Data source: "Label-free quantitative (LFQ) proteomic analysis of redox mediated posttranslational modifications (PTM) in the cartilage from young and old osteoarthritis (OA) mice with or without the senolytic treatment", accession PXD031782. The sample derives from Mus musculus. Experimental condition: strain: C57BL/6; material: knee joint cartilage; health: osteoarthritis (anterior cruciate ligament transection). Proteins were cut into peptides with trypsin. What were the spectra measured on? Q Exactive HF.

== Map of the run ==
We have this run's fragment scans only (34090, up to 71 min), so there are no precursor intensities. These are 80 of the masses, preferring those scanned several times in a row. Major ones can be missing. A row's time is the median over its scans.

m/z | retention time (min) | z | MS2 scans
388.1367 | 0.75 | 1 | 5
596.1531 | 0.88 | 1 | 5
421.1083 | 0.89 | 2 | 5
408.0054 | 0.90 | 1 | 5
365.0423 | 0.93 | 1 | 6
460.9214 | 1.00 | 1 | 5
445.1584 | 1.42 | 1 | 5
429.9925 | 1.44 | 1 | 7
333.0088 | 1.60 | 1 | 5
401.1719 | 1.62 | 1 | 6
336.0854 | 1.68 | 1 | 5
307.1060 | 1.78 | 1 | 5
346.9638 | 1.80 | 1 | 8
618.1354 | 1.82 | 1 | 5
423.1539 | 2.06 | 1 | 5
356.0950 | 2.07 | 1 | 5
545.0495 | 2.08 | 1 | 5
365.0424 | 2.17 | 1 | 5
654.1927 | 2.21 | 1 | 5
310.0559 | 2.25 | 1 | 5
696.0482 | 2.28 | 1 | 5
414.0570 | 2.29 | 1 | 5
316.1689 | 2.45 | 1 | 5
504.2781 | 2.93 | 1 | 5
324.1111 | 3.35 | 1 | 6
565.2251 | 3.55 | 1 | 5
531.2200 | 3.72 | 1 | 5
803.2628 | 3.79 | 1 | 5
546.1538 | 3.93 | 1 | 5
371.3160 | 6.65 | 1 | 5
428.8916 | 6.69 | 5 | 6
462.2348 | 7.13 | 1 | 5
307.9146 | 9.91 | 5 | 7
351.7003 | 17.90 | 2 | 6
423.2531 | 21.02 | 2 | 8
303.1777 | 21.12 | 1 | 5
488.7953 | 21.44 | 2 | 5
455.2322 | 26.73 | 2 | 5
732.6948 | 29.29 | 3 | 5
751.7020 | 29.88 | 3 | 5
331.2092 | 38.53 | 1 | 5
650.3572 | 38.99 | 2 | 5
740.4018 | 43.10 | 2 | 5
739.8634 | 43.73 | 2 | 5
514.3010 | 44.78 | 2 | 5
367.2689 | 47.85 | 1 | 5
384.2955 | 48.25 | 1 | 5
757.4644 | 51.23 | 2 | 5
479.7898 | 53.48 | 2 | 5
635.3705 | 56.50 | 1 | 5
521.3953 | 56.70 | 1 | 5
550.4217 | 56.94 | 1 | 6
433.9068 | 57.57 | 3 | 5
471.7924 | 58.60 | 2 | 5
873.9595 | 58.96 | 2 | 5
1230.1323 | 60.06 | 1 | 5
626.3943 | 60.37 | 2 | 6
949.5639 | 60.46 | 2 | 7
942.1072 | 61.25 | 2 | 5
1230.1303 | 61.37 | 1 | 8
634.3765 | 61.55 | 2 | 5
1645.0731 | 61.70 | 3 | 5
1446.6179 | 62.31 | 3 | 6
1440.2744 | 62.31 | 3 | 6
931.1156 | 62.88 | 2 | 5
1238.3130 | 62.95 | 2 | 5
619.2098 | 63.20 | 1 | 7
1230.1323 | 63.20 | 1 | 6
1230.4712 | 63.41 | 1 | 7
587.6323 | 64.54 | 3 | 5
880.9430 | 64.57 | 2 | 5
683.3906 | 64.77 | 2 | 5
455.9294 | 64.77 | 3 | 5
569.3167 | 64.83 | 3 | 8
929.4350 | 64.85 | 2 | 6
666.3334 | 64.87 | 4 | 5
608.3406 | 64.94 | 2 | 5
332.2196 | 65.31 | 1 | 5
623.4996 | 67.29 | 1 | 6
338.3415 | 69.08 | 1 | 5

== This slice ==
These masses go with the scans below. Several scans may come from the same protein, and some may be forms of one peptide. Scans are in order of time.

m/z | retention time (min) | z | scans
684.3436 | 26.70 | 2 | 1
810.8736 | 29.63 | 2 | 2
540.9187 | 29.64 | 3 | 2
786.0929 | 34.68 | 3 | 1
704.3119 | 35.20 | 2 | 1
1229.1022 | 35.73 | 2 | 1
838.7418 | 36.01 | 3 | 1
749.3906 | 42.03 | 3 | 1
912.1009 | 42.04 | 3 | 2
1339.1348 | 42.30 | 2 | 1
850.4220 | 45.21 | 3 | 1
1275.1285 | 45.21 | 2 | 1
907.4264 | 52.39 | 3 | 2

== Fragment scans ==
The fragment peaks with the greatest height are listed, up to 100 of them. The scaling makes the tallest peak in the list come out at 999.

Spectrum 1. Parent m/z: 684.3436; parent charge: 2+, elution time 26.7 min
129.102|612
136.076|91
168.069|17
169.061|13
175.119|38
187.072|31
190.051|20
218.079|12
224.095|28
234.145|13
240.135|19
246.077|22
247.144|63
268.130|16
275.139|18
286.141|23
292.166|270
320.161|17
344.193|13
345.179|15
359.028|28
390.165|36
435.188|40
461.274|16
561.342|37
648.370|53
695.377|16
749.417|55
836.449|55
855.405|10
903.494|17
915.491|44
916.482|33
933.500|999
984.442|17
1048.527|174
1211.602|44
Peaks accounted for:
  175.119 y1
  561.342 y5
  648.370 y6
  749.417 y7
  836.449 y8
  933.500 y9
  1048.527 y10
  1211.602 y11
  320.161 b2
  435.188 b3
  344.193 y3-NH3
  915.491 y9-H2O
  916.482 y9-NH3
  129.102 a1
  292.166 a2
  268.130 int(PST-H2O)
  286.141 int(PST)
  136.076 imm Y
ID: [+57.0215]-VYDPSTSSLSVR - probable
Source protein: Collagen alpha-1(XII) chain (Col12a1, Q60847)

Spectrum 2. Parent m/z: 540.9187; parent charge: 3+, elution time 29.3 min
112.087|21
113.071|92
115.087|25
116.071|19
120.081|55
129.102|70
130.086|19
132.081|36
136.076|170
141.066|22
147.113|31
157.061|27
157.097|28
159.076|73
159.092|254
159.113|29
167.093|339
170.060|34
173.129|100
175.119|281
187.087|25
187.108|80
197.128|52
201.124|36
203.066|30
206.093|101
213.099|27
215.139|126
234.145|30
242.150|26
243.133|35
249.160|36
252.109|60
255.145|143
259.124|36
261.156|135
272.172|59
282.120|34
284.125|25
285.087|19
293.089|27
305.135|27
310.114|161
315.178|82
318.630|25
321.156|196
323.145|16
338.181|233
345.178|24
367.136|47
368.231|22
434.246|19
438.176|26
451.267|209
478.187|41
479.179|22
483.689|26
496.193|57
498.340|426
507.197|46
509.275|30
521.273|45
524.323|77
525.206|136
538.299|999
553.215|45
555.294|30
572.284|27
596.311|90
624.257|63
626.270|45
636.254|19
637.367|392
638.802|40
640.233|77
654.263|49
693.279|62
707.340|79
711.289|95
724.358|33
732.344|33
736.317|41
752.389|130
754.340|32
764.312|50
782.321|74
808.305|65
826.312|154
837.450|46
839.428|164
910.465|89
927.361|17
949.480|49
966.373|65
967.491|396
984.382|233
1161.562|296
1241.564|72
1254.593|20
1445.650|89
Peaks accounted for:
  175.119 y1
  338.181 y2
  451.267 y3
  538.299 y4
  637.367 y5
  752.389 y6
  839.428 y7
  910.465 y8
  967.491 y9
  1161.562 y10
  638.802 y11++
  159.076 b2
  654.263 b5
  711.289 b6
  782.321 b7
  984.382 b9
  321.156 y2-NH3
  434.246 y3-NH3
  521.273 y4-NH3
  949.480 y9-H2O
  572.284 y10-H2O++
  1445.650 y12-NH3
  141.066 b2-H2O
  636.254 b5-H2O
  318.630 b5-H2O++
  693.279 b6-H2O
  764.312 b7-H2O
  966.373 b9-H2O
  483.689 b9-H2O++
  626.270 a5
  159.113 int(VS-CO)
  173.129 int(SL-CO)
  187.108 int(VS)
  201.124 int(SL)
  203.066 int(SD)
  252.109 int(H[+57.0215]G)
  282.120 int(DH[+57.0215]-CO)
  310.114 int(DH[+57.0215])
  323.145 int(H[+57.0215]GA)
  367.136 int(DH[+57.0215]G)
  438.176 int(DH[+57.0215]GA)
  496.193 int(WDH[+57.0215])
  553.215 int(WDH[+57.0215]G)
  112.087 imm R-NH3
  136.076 imm Y
  159.092 imm W
ID: GTWDH[+57.0215]GASDVSLYR - probable
Source protein: Collagen alpha-1(XII) chain (Col12a1, Q60847)

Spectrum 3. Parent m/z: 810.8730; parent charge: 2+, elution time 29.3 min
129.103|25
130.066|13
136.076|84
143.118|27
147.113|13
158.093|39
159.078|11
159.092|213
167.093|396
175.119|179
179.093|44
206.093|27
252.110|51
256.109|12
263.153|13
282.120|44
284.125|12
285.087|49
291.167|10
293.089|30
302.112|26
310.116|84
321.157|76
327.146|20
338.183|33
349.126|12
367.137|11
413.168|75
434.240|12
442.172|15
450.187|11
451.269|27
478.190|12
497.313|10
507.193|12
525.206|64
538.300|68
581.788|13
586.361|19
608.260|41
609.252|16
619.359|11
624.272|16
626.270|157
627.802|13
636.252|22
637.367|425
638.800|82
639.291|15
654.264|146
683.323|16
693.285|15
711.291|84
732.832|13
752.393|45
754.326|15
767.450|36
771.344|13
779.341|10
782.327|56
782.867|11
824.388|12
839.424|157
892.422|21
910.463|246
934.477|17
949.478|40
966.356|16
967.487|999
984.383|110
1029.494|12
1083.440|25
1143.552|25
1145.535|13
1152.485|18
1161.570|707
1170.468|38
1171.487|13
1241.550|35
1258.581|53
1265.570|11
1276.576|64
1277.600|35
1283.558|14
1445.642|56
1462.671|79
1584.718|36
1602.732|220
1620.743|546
The same neutral mass as scan 2, at another charge and at about the same time. The peaks in common include that scan's y4, y5, y6, y7, y8, y9, y10 and y11++.
Peaks accounted for:
  175.119 y1
  338.183 y2
  451.269 y3
  538.300 y4
  637.367 y5
  752.393 y6
  839.424 y7
  910.463 y8
  967.487 y9
  1161.570 y10
  1276.576 y11
  638.800 y11++
  1462.671 y12
  159.078 b2
  654.264 b5
  711.291 b6
  782.327 b7
  984.383 b9
  1083.440 b10
  1170.468 b11
  1283.558 b12
  158.093 y1-NH3
  321.157 y2-NH3
  434.240 y3-NH3
  619.359 y5-H2O
  949.478 y9-H2O
  1143.552 y10-H2O
  1258.581 y11-H2O
  1445.642 y12-NH3
  327.146 b3-H2O
  442.172 b4-H2O
  636.252 b5-H2O
  693.285 b6-H2O
  966.356 b9-H2O
  1152.485 b11-H2O
  1265.570 b12-H2O
  626.270 a5
  754.326 a7
  1620.743 parent
  252.110 int(H[+57.0215]G)
  282.120 int(DH[+57.0215]-CO)
  302.112 int(WD)
  310.116 int(DH[+57.0215])
  367.137 int(DH[+57.0215]G)
  136.076 imm Y
  159.092 imm W
ID: GTWDH[+57.0215]GASDVSLYR - probable
Source protein: Collagen alpha-1(XII) chain (Col12a1, Q60847)

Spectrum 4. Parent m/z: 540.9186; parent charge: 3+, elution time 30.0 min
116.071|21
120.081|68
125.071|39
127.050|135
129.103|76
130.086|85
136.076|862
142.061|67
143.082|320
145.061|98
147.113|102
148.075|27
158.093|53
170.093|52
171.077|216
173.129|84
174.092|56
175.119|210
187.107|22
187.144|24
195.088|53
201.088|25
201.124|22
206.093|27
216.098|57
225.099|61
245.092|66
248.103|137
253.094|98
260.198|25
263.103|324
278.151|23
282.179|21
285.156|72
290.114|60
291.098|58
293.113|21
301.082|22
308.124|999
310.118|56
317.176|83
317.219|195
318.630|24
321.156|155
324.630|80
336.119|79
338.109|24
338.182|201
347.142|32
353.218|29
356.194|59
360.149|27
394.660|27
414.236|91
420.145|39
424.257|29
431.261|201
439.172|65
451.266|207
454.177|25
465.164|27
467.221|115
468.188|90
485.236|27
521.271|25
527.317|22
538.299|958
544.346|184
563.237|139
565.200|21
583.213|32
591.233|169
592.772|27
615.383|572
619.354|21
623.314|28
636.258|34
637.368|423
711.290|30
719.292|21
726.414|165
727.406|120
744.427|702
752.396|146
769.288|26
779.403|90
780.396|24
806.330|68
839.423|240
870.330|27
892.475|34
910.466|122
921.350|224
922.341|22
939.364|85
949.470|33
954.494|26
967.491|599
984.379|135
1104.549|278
Same precursor as scan 2. A modification may sit on another residue here, which would move the fragments between the two sites. Shared peaks include that scan's y2, y3, y4, y5, y6, y7, y8 and y9.
Peaks accounted for:
  175.119 y1
  338.182 y2
  451.266 y3
  538.299 y4
  637.368 y5
  752.396 y6
  839.423 y7
  910.466 y8
  967.491 y9
  1104.549 y10
  216.098 b2
  711.290 b6
  984.379 b9
  158.093 y1-NH3
  321.156 y2-NH3
  521.271 y4-NH3
  619.354 y5-H2O
  949.470 y9-H2O
  636.258 b5-H2O
  318.630 b5-H2O++
  347.142 b6-H2O++
  439.172 int(WDH)
  136.076 imm Y
ID: [+57.0215]-GTWDHGASDVSLYR - favoured
Source protein: Collagen alpha-1(XII) chain (Col12a1, Q60847), if the peptide is right

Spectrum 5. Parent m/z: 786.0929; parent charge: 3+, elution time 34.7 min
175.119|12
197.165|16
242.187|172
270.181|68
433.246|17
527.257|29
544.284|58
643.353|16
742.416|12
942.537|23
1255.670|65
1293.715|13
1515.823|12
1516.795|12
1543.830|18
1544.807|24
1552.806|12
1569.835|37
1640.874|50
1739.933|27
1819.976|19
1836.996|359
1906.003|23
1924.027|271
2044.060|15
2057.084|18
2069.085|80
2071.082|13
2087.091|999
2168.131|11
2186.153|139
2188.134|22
Peaks accounted for:
  175.119 y1
  544.284 y5
  643.353 y6
  742.416 y7
  942.537 y9
  1255.670 y12
  1569.835 y15
  1640.874 y16
  1739.933 y17
  1836.996 y18
  1924.027 y19
  2087.091 y20
  2186.153 y21
  270.181 b2
  433.246 b3
  527.257 y5-NH3
  1552.806 y15-NH3
  1819.976 y18-NH3
  1906.003 y19-H2O
  2069.085 y20-H2O
  2168.131 y21-H2O
  242.187 a2
ID: [+57.0215]-IVYSPVAGTRPSESIVVPGNTR - probable
Source protein: Collagen alpha-1(XII) chain (Col12a1, Q60847)

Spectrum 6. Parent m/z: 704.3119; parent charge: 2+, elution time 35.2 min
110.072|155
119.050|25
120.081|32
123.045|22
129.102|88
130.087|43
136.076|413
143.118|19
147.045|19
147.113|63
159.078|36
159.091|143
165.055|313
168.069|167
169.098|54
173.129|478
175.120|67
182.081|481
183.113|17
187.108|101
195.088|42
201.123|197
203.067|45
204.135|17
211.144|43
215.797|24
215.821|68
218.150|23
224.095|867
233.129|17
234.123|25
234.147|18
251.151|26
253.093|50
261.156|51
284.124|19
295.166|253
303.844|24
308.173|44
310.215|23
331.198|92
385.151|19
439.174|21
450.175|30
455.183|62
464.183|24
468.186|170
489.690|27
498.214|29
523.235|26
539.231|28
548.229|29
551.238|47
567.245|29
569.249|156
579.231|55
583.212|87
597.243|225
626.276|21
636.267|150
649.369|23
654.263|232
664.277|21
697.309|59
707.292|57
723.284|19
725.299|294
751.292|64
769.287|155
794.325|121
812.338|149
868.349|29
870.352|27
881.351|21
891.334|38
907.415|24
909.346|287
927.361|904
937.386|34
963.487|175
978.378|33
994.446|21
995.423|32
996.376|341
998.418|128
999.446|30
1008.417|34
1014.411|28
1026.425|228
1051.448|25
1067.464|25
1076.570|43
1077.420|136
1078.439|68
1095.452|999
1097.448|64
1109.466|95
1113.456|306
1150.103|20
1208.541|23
Peaks accounted for:
  182.081 y1
  295.166 y2
  159.078 b2
  597.243 b5
  654.263 b6
  725.299 b7
  812.338 b8
  927.361 b9
  464.183 b9++
  1026.425 b10
  1113.456 b11
  523.235 y10-H2O++
  579.231 b5-H2O
  707.292 b7-H2O
  794.325 b8-H2O
  909.346 b9-H2O
  455.183 b9-H2O++
  1008.417 b10-H2O
  1095.452 b11-H2O
  548.229 b11-H2O++
  1208.541 b12-H2O
  569.249 a5
  697.309 a7
  169.098 int(VS-H2O)
  173.129 int(SL-CO)
  183.113 int(SL-H2O)
  187.108 int(VS)
  195.088 int(HG)
  201.123 int(SL)
  203.067 int(SD)
  253.093 int(DH)
  439.174 int(WDH)
  110.072 imm H
  136.076 imm Y
  159.091 imm W
ID: GTWDHGASDVSLY - secure
Source protein: Collagen alpha-1(XII) chain (Col12a1, Q60847)

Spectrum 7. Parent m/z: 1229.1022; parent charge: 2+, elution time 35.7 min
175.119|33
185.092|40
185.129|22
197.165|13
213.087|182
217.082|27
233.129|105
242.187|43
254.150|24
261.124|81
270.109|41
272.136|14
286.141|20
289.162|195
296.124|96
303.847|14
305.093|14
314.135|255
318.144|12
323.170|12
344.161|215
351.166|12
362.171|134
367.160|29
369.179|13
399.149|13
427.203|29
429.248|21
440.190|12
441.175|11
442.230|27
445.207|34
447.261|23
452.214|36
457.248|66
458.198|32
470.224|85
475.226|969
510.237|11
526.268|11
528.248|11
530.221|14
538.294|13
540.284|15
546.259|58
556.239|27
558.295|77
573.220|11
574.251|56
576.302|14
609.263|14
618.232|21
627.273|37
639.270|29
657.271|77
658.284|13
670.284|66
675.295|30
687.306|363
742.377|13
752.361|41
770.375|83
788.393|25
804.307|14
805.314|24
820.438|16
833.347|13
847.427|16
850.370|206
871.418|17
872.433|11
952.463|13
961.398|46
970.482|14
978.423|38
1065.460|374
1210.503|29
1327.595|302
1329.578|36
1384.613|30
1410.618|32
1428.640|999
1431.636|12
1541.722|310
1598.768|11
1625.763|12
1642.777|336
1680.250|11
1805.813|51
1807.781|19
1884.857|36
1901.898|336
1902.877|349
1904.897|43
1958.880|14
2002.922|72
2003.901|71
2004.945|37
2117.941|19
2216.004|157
Peaks accounted for:
  175.119 y1
  289.162 y3
  475.226 y5
  687.306 y7
  850.370 y8
  978.423 y9
  1065.460 y10
  1327.595 y12
  1428.640 y13
  1541.722 y14
  1642.777 y15
  1902.877 y17
  2216.004 y20
  242.187 b2
  272.136 y3-NH3
  458.198 y5-NH3
  670.284 y7-NH3
  833.347 y8-NH3
  961.398 y9-NH3
  1210.503 y11-H2O
  1410.618 y13-H2O
  185.092 int(PD-CO)
  213.087 int(PD)
  217.082 int(DT)
  233.129 int(PY-CO)
  261.124 int(PY)
  270.109 int(PDG)
  296.124 int(PDT-H2O)
  314.135 int(PDT)
  344.161 int(TPY-H2O)
  362.171 int(TPY)
  399.149 int(PDGE)
  442.230 int(KPDT)
  574.251 int(PDTPY)
  576.302 int(PYTIT)
  675.295 int(PDTPYT)
ID: LKPDTPYTITVYSQYPDGEGGR - secure
Source protein: Collagen alpha-1(XII) chain (Col12a1, Q60847)

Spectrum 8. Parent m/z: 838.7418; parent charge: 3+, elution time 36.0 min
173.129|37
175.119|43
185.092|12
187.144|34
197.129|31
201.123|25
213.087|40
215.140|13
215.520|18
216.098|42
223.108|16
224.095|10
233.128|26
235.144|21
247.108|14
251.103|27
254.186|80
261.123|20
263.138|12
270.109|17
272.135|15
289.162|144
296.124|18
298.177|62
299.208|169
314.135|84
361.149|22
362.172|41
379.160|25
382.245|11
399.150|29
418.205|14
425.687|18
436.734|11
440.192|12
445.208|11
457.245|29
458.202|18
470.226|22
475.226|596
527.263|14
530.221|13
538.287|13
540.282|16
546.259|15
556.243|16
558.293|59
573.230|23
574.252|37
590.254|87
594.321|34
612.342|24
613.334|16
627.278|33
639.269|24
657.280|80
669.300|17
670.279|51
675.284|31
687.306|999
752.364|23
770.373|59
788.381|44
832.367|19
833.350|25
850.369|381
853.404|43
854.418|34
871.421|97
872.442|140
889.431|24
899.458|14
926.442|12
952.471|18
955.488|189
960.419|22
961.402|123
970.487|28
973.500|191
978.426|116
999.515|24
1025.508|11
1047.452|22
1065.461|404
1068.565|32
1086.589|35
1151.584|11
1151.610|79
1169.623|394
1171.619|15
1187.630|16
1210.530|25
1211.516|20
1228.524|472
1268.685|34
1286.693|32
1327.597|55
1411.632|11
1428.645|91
Against scan 7, the neutral mass is about 57.01 Da heavier. Recurring here: that scan's y3, y5, y7, y8, y9, y10, y12 and y13. Moved by the same mass: that scan's b2 to 299.208.
Peaks accounted for:
  175.119 y1
  289.162 y3
  418.205 y4
  475.226 y5
  590.254 y6
  687.306 y7
  850.369 y8
  425.687 y8++
  978.426 y9
  1065.461 y10
  1228.524 y11
  1327.597 y12
  1428.645 y13
  299.208 b2
  612.342 b5
  872.442 b7
  436.734 b7++
  973.500 b8
  1086.589 b9
  1187.630 b10
  594.321 b10++
  1286.693 b11
  272.135 y3-NH3
  458.202 y5-NH3
  573.230 y6-NH3
  669.300 y7-H2O
  670.279 y7-NH3
  832.367 y8-H2O
  833.350 y8-NH3
  960.419 y9-H2O
  961.402 y9-NH3
  1047.452 y10-H2O
  1411.632 y13-NH3
  955.488 b8-H2O
  1068.565 b9-H2O
  1169.623 b10-H2O
  1268.685 b11-H2O
  173.129 int(TV-CO)
  185.092 int(PD-CO)
  187.144 int(TI-CO)
  197.129 int(TI-H2O)
  201.123 int(TV)
  213.087 int(PD)
  215.140 int(TI)
  216.098 int(SQ)
  223.108 int(YS-CO)
  233.128 int(PY-CO)
  235.144 int(VY-CO)
  251.103 int(YS)
  261.123 int(PY)
  263.138 int(VY)
  270.109 int(PDG)
  296.124 int(PDT-H2O)
  314.135 int(PDT)
  361.149 int(YSQ-H2O)
  362.172 int(TPY)
  379.160 int(YSQ)
  399.150 int(PDGE)
  574.252 int(PDTPY)
ID: [+57.0215]-LKPDTPYTITVYSQYPDGEGGR - favoured
Source protein: Collagen alpha-1(XII) chain (Col12a1, Q60847), if the peptide is right

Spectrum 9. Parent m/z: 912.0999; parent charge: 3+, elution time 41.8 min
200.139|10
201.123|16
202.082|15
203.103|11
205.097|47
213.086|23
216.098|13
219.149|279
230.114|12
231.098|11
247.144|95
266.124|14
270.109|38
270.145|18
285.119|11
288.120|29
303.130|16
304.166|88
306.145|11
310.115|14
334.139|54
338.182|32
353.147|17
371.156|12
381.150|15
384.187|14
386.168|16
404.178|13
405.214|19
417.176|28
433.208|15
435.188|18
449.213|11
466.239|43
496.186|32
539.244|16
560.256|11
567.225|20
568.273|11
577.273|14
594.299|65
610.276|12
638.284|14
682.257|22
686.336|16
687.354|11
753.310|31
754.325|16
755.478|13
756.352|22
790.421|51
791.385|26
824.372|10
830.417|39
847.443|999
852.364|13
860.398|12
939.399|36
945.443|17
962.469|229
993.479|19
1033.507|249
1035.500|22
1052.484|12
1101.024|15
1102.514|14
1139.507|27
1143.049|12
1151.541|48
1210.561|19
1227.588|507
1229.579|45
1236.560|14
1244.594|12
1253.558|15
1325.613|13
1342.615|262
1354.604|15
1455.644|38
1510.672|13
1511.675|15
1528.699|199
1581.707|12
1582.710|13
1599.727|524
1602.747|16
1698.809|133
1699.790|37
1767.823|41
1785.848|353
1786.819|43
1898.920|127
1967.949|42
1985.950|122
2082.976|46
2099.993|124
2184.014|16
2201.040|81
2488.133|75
Peaks accounted for:
  338.182 y2
  466.239 y3
  594.299 y4
  790.421 y6
  847.443 y7
  962.469 y8
  1033.507 y9
  1227.588 y10
  1342.615 y11
  1528.699 y12
  1599.727 y13
  1698.809 y14
  1785.848 y15
  1898.920 y16
  1985.950 y17
  993.479 y17++
  2099.993 y18
  2201.040 y19
  1101.024 y19++
  1151.541 y20++
  2488.133 y22
  247.144 b2
  304.166 b3
  433.208 b4
  449.213 y3-NH3
  577.273 y4-NH3
  830.417 y7-NH3
  945.443 y8-NH3
  1210.561 y10-NH3
  1510.672 y12-H2O
  1511.675 y12-NH3
  1581.707 y13-H2O
  1582.710 y13-NH3
  1767.823 y15-H2O
  1967.949 y17-H2O
  2082.976 y18-NH3
  2184.014 y19-NH3
  219.149 a2
  405.214 a4
  201.123 int(SL)
  202.082 int(NS)
  203.103 int(TT)
  205.097 int(FG)
  213.086 int(ET-H2O)
  216.098 int(TN)
  231.098 int(ET)
  266.124 int(H[+57.0215]A)
  270.109 int(DGP)
  285.119 int(TNS-H2O)
  288.120 int(GET)
  303.130 int(TNS)
  310.115 int(DH[+57.0215])
  334.139 int(FGE)
  381.150 int(DH[+57.0215]A)
  404.178 int(TTNS)
  435.188 int(FGET)
ID: VFGETTNSLSVAWDH[+57.0215]ADGPVQQYR - probable
Source protein: Collagen alpha-1(XII) chain (Col12a1, Q60847)

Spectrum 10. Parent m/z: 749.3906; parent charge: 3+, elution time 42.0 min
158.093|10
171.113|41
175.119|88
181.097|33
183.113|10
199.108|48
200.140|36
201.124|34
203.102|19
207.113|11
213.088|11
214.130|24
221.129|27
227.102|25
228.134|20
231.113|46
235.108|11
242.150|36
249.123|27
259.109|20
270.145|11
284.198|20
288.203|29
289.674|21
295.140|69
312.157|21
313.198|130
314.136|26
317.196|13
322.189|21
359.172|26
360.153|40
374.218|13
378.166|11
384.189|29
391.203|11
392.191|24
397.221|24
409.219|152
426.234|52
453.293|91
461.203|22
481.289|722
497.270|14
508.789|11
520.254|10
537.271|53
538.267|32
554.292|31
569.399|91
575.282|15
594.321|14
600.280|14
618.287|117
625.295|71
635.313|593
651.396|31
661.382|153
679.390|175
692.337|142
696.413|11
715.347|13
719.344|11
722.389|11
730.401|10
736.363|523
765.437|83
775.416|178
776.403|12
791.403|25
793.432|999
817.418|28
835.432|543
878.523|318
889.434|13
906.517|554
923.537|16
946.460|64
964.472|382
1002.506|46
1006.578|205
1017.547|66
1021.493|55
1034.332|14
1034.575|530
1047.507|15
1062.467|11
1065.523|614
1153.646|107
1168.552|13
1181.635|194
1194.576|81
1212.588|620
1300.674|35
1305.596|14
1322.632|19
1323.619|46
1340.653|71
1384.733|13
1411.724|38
Peaks accounted for:
  175.119 y1
  322.189 y2
  409.219 y3
  538.267 y4
  635.313 y5
  736.363 y6
  835.432 y7
  964.472 y8
  1065.523 y9
  1212.588 y10
  1340.653 y11
  214.130 b1
  313.198 b2
  481.289 b4
  289.674 b5++
  679.390 b6
  793.432 b7
  397.221 b7++
  906.517 b8
  1034.575 b9
  1181.635 b10
  1411.724 b12
  158.093 y1-NH3
  392.191 y3-NH3
  520.254 y4-H2O
  618.287 y5-NH3
  817.418 y7-H2O
  946.460 y8-H2O
  1047.507 y9-H2O
  1194.576 y10-H2O
  1322.632 y11-H2O
  1323.619 y11-NH3
  661.382 b6-H2O
  775.416 b7-H2O
  776.403 b7-NH3
  1017.547 b9-NH3
  508.789 b9-H2O++
  453.293 a4
  651.396 a6
  765.437 a7
  878.523 a8
  1006.578 a9
  1153.646 a10
  171.113 int(PT-CO)
  181.097 int(PT-H2O)
  183.113 int(VT-H2O)
  199.108 int(PT)
  200.140 int(NL-CO)
  201.124 int(VT)
  207.113 int(SF-CO)
  221.129 int(FT-CO)
  227.102 int(PE)
  228.134 int(NL)
  231.113 int(FT-H2O)
  235.108 int(SF)
  242.150 int(LQ)
  249.123 int(FT)
  270.145 int(APT)
  314.136 int(PES)
  360.153 int(FTE-H2O)
  378.166 int(FTE)
  384.189 int(APTN)
  426.234 int(PTNL)
  461.203 int(PESF)
  554.292 int(PTNLQ)
  594.321 int(PAPTNL)
ID: [+57.0215]-RVPAPTNLQFTEVTPESFR - probable
Source protein: Collagen alpha-1(XII) chain (Col12a1, Q60847)

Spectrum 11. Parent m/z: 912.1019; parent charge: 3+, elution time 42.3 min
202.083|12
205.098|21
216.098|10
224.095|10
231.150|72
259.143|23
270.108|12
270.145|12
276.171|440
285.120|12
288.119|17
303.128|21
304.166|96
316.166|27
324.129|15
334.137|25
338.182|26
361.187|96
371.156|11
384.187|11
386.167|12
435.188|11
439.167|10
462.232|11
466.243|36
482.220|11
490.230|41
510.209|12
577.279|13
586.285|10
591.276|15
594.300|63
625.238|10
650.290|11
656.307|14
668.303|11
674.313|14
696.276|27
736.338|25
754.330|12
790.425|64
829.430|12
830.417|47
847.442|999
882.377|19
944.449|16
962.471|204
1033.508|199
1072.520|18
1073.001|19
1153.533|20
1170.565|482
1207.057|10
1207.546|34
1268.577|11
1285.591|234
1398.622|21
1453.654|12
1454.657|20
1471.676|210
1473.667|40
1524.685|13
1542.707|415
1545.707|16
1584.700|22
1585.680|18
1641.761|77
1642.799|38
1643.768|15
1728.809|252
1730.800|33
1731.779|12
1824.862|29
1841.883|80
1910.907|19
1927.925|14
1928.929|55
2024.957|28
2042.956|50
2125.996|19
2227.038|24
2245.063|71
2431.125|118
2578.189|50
The same precursor as scan 9 and at about the same time. A modification may sit on another residue here, which would move the fragments between the two sites. Shared peaks include scan 9's y2, y3, y4, y6, y7, y8 and y9.
Peaks accounted for:
  338.182 y2
  466.243 y3
  594.300 y4
  790.425 y6
  847.442 y7
  962.471 y8
  1033.508 y9
  1170.565 y10
  1285.591 y11
  1471.676 y12
  736.338 y12++
  1542.707 y13
  1641.761 y14
  1728.809 y15
  1841.883 y16
  1928.929 y17
  2042.956 y18
  1072.520 y19++
  2245.063 y20
  2431.125 y22
  2578.189 y23
  304.166 b2
  361.187 b3
  490.230 b4
  591.276 b5
  577.279 y4-NH3
  830.417 y7-NH3
  944.449 y8-H2O
  1153.533 y10-NH3
  1268.577 y11-NH3
  1453.654 y12-H2O
  1454.657 y12-NH3
  1524.685 y13-H2O
  1824.862 y16-NH3
  1910.907 y17-H2O
  2024.957 y18-H2O
  2125.996 y19-H2O
  2227.038 y20-H2O
  1207.057 y22-H2O++
  1207.546 y22-NH3++
  674.313 b6-H2O
  276.171 a2
  462.232 a4
  202.083 int(NS)
  205.098 int(FG)
  216.098 int(TN)
  270.108 int(DGP)
  285.120 int(TNS-H2O)
  288.119 int(GET)
  303.128 int(TNS)
  324.129 int(DHA)
  334.137 int(FGE)
  435.188 int(FGET)
  510.209 int(AWDH)
ID: [+57.0215]-VFGETTNSLSVAWDHADGPVQQYR - probable
Source protein: Collagen alpha-1(XII) chain (Col12a1, Q60847)

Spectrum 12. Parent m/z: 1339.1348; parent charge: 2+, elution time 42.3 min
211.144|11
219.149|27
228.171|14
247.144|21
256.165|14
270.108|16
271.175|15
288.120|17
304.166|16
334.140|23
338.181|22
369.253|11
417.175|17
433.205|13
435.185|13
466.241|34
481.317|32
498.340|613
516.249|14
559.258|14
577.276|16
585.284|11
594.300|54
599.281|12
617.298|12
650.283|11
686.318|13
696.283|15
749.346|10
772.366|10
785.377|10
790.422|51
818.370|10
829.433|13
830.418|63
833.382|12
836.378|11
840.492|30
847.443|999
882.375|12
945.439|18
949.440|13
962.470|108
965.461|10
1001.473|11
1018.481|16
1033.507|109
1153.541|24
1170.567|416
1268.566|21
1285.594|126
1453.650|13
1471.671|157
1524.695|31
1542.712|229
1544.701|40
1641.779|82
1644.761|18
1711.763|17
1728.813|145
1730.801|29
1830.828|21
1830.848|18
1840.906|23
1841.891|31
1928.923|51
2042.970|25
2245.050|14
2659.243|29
Relative to scan 9, the neutral mass is about 57.02 Da lighter. The peaks in common include scan 9's b4, y2, y3, y4, y6, y7, y8 and y9. Moved by the same mass: that scan's y10 to 1170.567, y11 to 1285.594, y12 to 1471.671, y13 to 1542.712, y14 to 1641.779.
Peaks accounted for:
  338.181 y2
  466.241 y3
  594.300 y4
  790.422 y6
  847.443 y7
  962.470 y8
  1033.507 y9
  1170.567 y10
  1285.594 y11
  1471.671 y12
  1542.712 y13
  1641.779 y14
  1728.813 y15
  1841.891 y16
  1928.923 y17
  2042.970 y18
  2245.050 y20
  247.144 b2
  304.166 b3
  433.205 b4
  749.346 b7
  836.378 b8
  1644.761 b15
  1830.828 b17
  577.276 y4-NH3
  830.418 y7-NH3
  945.439 y8-NH3
  1153.541 y10-NH3
  1268.566 y11-NH3
  1453.650 y12-H2O
  1524.695 y13-H2O
  516.249 b5-H2O
  617.298 b6-H2O
  818.370 b8-H2O
  1018.481 b10-H2O
  219.149 a2
  270.108 int(DGP)
  288.120 int(GET)
  334.140 int(FGE)
  435.185 int(FGET)
ID: VFGETTNSLSVAWDHADGPVQQYR - secure
Source protein: Collagen alpha-1(XII) chain (Col12a1, Q60847)

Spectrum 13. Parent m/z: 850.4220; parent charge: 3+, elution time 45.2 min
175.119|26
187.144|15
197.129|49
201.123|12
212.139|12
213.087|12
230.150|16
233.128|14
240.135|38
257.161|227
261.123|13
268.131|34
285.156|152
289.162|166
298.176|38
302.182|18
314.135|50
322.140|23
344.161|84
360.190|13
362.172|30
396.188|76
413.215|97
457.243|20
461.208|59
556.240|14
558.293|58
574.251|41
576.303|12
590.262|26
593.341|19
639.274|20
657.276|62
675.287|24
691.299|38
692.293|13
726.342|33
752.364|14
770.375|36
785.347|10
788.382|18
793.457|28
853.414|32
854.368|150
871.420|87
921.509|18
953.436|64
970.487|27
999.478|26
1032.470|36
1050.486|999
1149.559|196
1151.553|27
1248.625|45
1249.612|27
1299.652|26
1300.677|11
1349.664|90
Peaks accounted for:
  175.119 y1
  289.162 y3
  461.208 y5
  691.299 y7
  854.368 y8
  953.436 y9
  1050.486 y10
  1149.559 y11
  1248.625 y12
  1349.664 y13
  285.156 b2
  413.215 b3
  726.342 b6
  1032.470 y10-H2O
  268.131 b2-NH3
  396.188 b3-NH3
  257.161 a2
  197.129 int(VP)
  201.123 int(TV)
  213.087 int(PD)
  233.128 int(PY-CO)
  261.123 int(PY)
  314.135 int(PDT)
  344.161 int(TPY-H2O)
  360.190 int(PVY)
  362.172 int(TPY)
  574.251 int(PDTPY)
  576.303 int(PYTIT)
ID: [+57.0215]-NLQPDTPYTITVVPVYTEGDGGR - favoured
Source protein: Collagen alpha-1(XII) chain (Col12a1, Q60847), if the peptide is right

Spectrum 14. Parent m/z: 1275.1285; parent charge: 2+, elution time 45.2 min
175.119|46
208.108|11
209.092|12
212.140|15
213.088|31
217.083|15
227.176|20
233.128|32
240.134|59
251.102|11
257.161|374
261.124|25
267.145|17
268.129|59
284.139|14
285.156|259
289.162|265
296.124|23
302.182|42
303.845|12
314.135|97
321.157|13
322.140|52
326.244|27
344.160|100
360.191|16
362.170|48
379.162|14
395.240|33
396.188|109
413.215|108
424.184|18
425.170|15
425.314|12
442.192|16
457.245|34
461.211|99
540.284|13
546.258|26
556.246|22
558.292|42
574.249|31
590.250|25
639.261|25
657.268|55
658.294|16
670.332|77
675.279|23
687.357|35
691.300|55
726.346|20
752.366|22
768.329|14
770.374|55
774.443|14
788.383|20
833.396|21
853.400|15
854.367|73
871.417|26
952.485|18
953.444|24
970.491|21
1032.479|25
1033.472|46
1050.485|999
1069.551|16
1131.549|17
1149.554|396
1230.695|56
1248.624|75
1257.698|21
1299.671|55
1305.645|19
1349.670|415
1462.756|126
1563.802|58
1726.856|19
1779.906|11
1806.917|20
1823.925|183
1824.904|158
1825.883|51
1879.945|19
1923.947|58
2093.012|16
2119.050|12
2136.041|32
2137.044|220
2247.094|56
Peaks accounted for:
  175.119 y1
  289.162 y3
  461.211 y5
  590.250 y6
  691.300 y7
  854.367 y8
  1050.485 y10
  1149.554 y11
  1248.624 y12
  1349.670 y13
  1462.756 y14
  1563.802 y15
  1726.856 y16
  1823.925 y17
  2137.044 y20
  285.156 b2
  413.215 b3
  726.346 b6
  1032.479 y10-H2O
  1131.549 y11-H2O
  2119.050 y20-H2O
  2247.094 y21-H2O
  267.145 b2-H2O
  268.129 b2-NH3
  396.188 b3-NH3
  257.161 a2
  213.088 int(PD)
  217.083 int(DT)
  233.128 int(PY-CO)
  261.124 int(PY)
  296.124 int(PDT-H2O)
  314.135 int(PDT)
  344.160 int(TPY-H2O)
  360.191 int(PVY)
  362.170 int(TPY)
  442.192 int(QPDT)
  574.249 int(PDTPY)
ID: [+57.0215]-NLQPDTPYTITVVPVYTEGDGGR - favoured
Source protein: Collagen alpha-1(XII) chain (Col12a1, Q60847), if the peptide is right

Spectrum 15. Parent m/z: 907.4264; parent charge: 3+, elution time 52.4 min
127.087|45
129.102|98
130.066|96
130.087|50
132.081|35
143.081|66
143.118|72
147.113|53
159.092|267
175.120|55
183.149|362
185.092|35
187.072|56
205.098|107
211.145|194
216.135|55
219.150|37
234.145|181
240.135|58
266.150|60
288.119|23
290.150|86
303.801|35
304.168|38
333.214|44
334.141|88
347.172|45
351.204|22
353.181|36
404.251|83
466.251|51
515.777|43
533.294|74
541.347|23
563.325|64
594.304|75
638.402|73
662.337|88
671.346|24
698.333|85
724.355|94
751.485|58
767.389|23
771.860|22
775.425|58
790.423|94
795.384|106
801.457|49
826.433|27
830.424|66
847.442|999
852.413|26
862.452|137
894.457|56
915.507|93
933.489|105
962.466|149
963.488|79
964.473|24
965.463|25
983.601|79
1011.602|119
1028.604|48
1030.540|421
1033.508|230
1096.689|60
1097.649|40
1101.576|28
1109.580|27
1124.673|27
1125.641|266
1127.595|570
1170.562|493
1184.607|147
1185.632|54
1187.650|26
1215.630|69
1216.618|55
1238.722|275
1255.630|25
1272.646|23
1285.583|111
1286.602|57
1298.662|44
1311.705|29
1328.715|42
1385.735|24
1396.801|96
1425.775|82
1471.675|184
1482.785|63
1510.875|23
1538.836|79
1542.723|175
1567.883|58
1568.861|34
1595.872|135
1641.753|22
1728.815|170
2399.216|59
Against scan 9, this peptide measures about 14.02 Da lighter. Recurring here: that scan's y4, y6, y7, y8 and y9. Moved by the same mass: scan 9's b3 to 290.150 (b2 here).
Peaks accounted for:
  175.120 y1
  594.304 y4
  790.423 y6
  847.442 y7
  962.466 y8
  1033.508 y9
  1170.562 y10
  1285.583 y11
  1471.675 y12
  1542.723 y13
  771.860 y13++
  1728.815 y15
  143.081 b1
  290.150 b2
  347.172 b3
  830.424 y7-NH3
  288.119 int(GET)
  334.141 int(FGE)
  159.092 imm W
ID: [+43.0058]-VFGETTNSLSVAWDHADGPVQQYR - probable
Source protein: Collagen alpha-1(XII) chain (Col12a1, Q60847)

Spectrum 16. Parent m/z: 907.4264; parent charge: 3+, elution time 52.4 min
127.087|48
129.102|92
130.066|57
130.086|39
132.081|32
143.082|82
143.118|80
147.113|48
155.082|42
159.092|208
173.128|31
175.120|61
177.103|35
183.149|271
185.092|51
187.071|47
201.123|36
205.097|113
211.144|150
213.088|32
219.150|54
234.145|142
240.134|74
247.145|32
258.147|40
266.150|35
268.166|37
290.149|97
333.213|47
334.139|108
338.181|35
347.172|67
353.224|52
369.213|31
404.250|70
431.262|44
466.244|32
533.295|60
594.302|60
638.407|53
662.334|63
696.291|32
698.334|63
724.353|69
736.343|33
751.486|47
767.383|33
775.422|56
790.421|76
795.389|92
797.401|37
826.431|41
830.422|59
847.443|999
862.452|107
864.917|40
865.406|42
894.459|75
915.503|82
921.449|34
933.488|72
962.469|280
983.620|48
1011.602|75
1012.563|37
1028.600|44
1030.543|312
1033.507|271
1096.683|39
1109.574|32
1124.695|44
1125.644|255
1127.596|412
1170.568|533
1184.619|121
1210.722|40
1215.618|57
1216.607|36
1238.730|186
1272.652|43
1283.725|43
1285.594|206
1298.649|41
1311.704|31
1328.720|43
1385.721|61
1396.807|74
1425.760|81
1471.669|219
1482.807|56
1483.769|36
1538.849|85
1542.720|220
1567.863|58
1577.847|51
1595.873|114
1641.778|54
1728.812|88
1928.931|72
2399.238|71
Same precursor as scan 15 and at about the same time. The peaks in common include scan 15's y7, y8, y9, y10, y11, y12, y13 and y15.
Peaks accounted for:
  175.120 y1
  338.181 y2
  466.244 y3
  594.302 y4
  790.421 y6
  847.443 y7
  962.469 y8
  1033.507 y9
  1170.568 y10
  1285.594 y11
  1471.669 y12
  736.343 y12++
  1542.720 y13
  1641.778 y14
  1728.812 y15
  864.917 y15++
  921.449 y16++
  1928.931 y17
  143.082 b1
  290.149 b2
  347.172 b3
  830.422 y7-NH3
  127.087 int(GP-CO)
  155.082 int(GP)
  173.128 int(SL-CO)
  177.103 int(FG-CO)
  187.071 int(GE)
  201.123 int(SL)
  205.097 int(FG)
  240.134 int(SVA-H2O)
  258.147 int(SVA)
  334.139 int(FGE)
  159.092 imm W
ID: [+43.0058]-VFGETTNSLSVAWDHADGPVQQYR - probable
Source protein: Collagen alpha-1(XII) chain (Col12a1, Q60847)

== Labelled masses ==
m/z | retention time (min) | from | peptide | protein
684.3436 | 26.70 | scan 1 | [+57.0215]-VYDPSTSSLSVR | Col12a1
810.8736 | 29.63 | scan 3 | GTWDH[+57.0215]GASDVSLYR | Col12a1
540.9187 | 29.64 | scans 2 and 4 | GTWDH[+57.0215]GASDVSLYR | Col12a1
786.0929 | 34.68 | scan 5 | [+57.0215]-IVYSPVAGTRPSESIVVPGNTR | Col12a1
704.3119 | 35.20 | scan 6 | GTWDHGASDVSLY | Col12a1
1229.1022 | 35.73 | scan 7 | LKPDTPYTITVYSQYPDGEGGR | Col12a1
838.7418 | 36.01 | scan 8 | [+57.0215]-LKPDTPYTITVYSQYPDGEGGR (uncertain) | Col12a1, if the peptide is right
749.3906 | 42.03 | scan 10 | [+57.0215]-RVPAPTNLQFTEVTPESFR | Col12a1
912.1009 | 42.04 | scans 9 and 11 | VFGETTNSLSVAWDH[+57.0215]ADGPVQQYR | Col12a1
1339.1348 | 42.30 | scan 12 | VFGETTNSLSVAWDHADGPVQQYR | Col12a1
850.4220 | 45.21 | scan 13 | [+57.0215]-NLQPDTPYTITVVPVYTEGDGGR (uncertain) | Col12a1, if the peptide is right
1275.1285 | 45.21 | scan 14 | [+57.0215]-NLQPDTPYTITVVPVYTEGDGGR (uncertain) | Col12a1, if the peptide is right
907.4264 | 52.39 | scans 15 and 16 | [+43.0058]-VFGETTNSLSVAWDHADGPVQQYR | Col12a1

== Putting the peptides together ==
- Scans 1, 2, 3, 5, 6, 7, 9, 10, 11, 12, 15 and 16: 7 peptides of Collagen alpha-1(XII) chain (Col12a1, Q60847). These scans cover residues 1654-1686, 1815-1836, 1854-1865, 1968-1989 and 2035-2058 of its 3120 residues. Scans 4, 8, 13 and 14 may belong here too.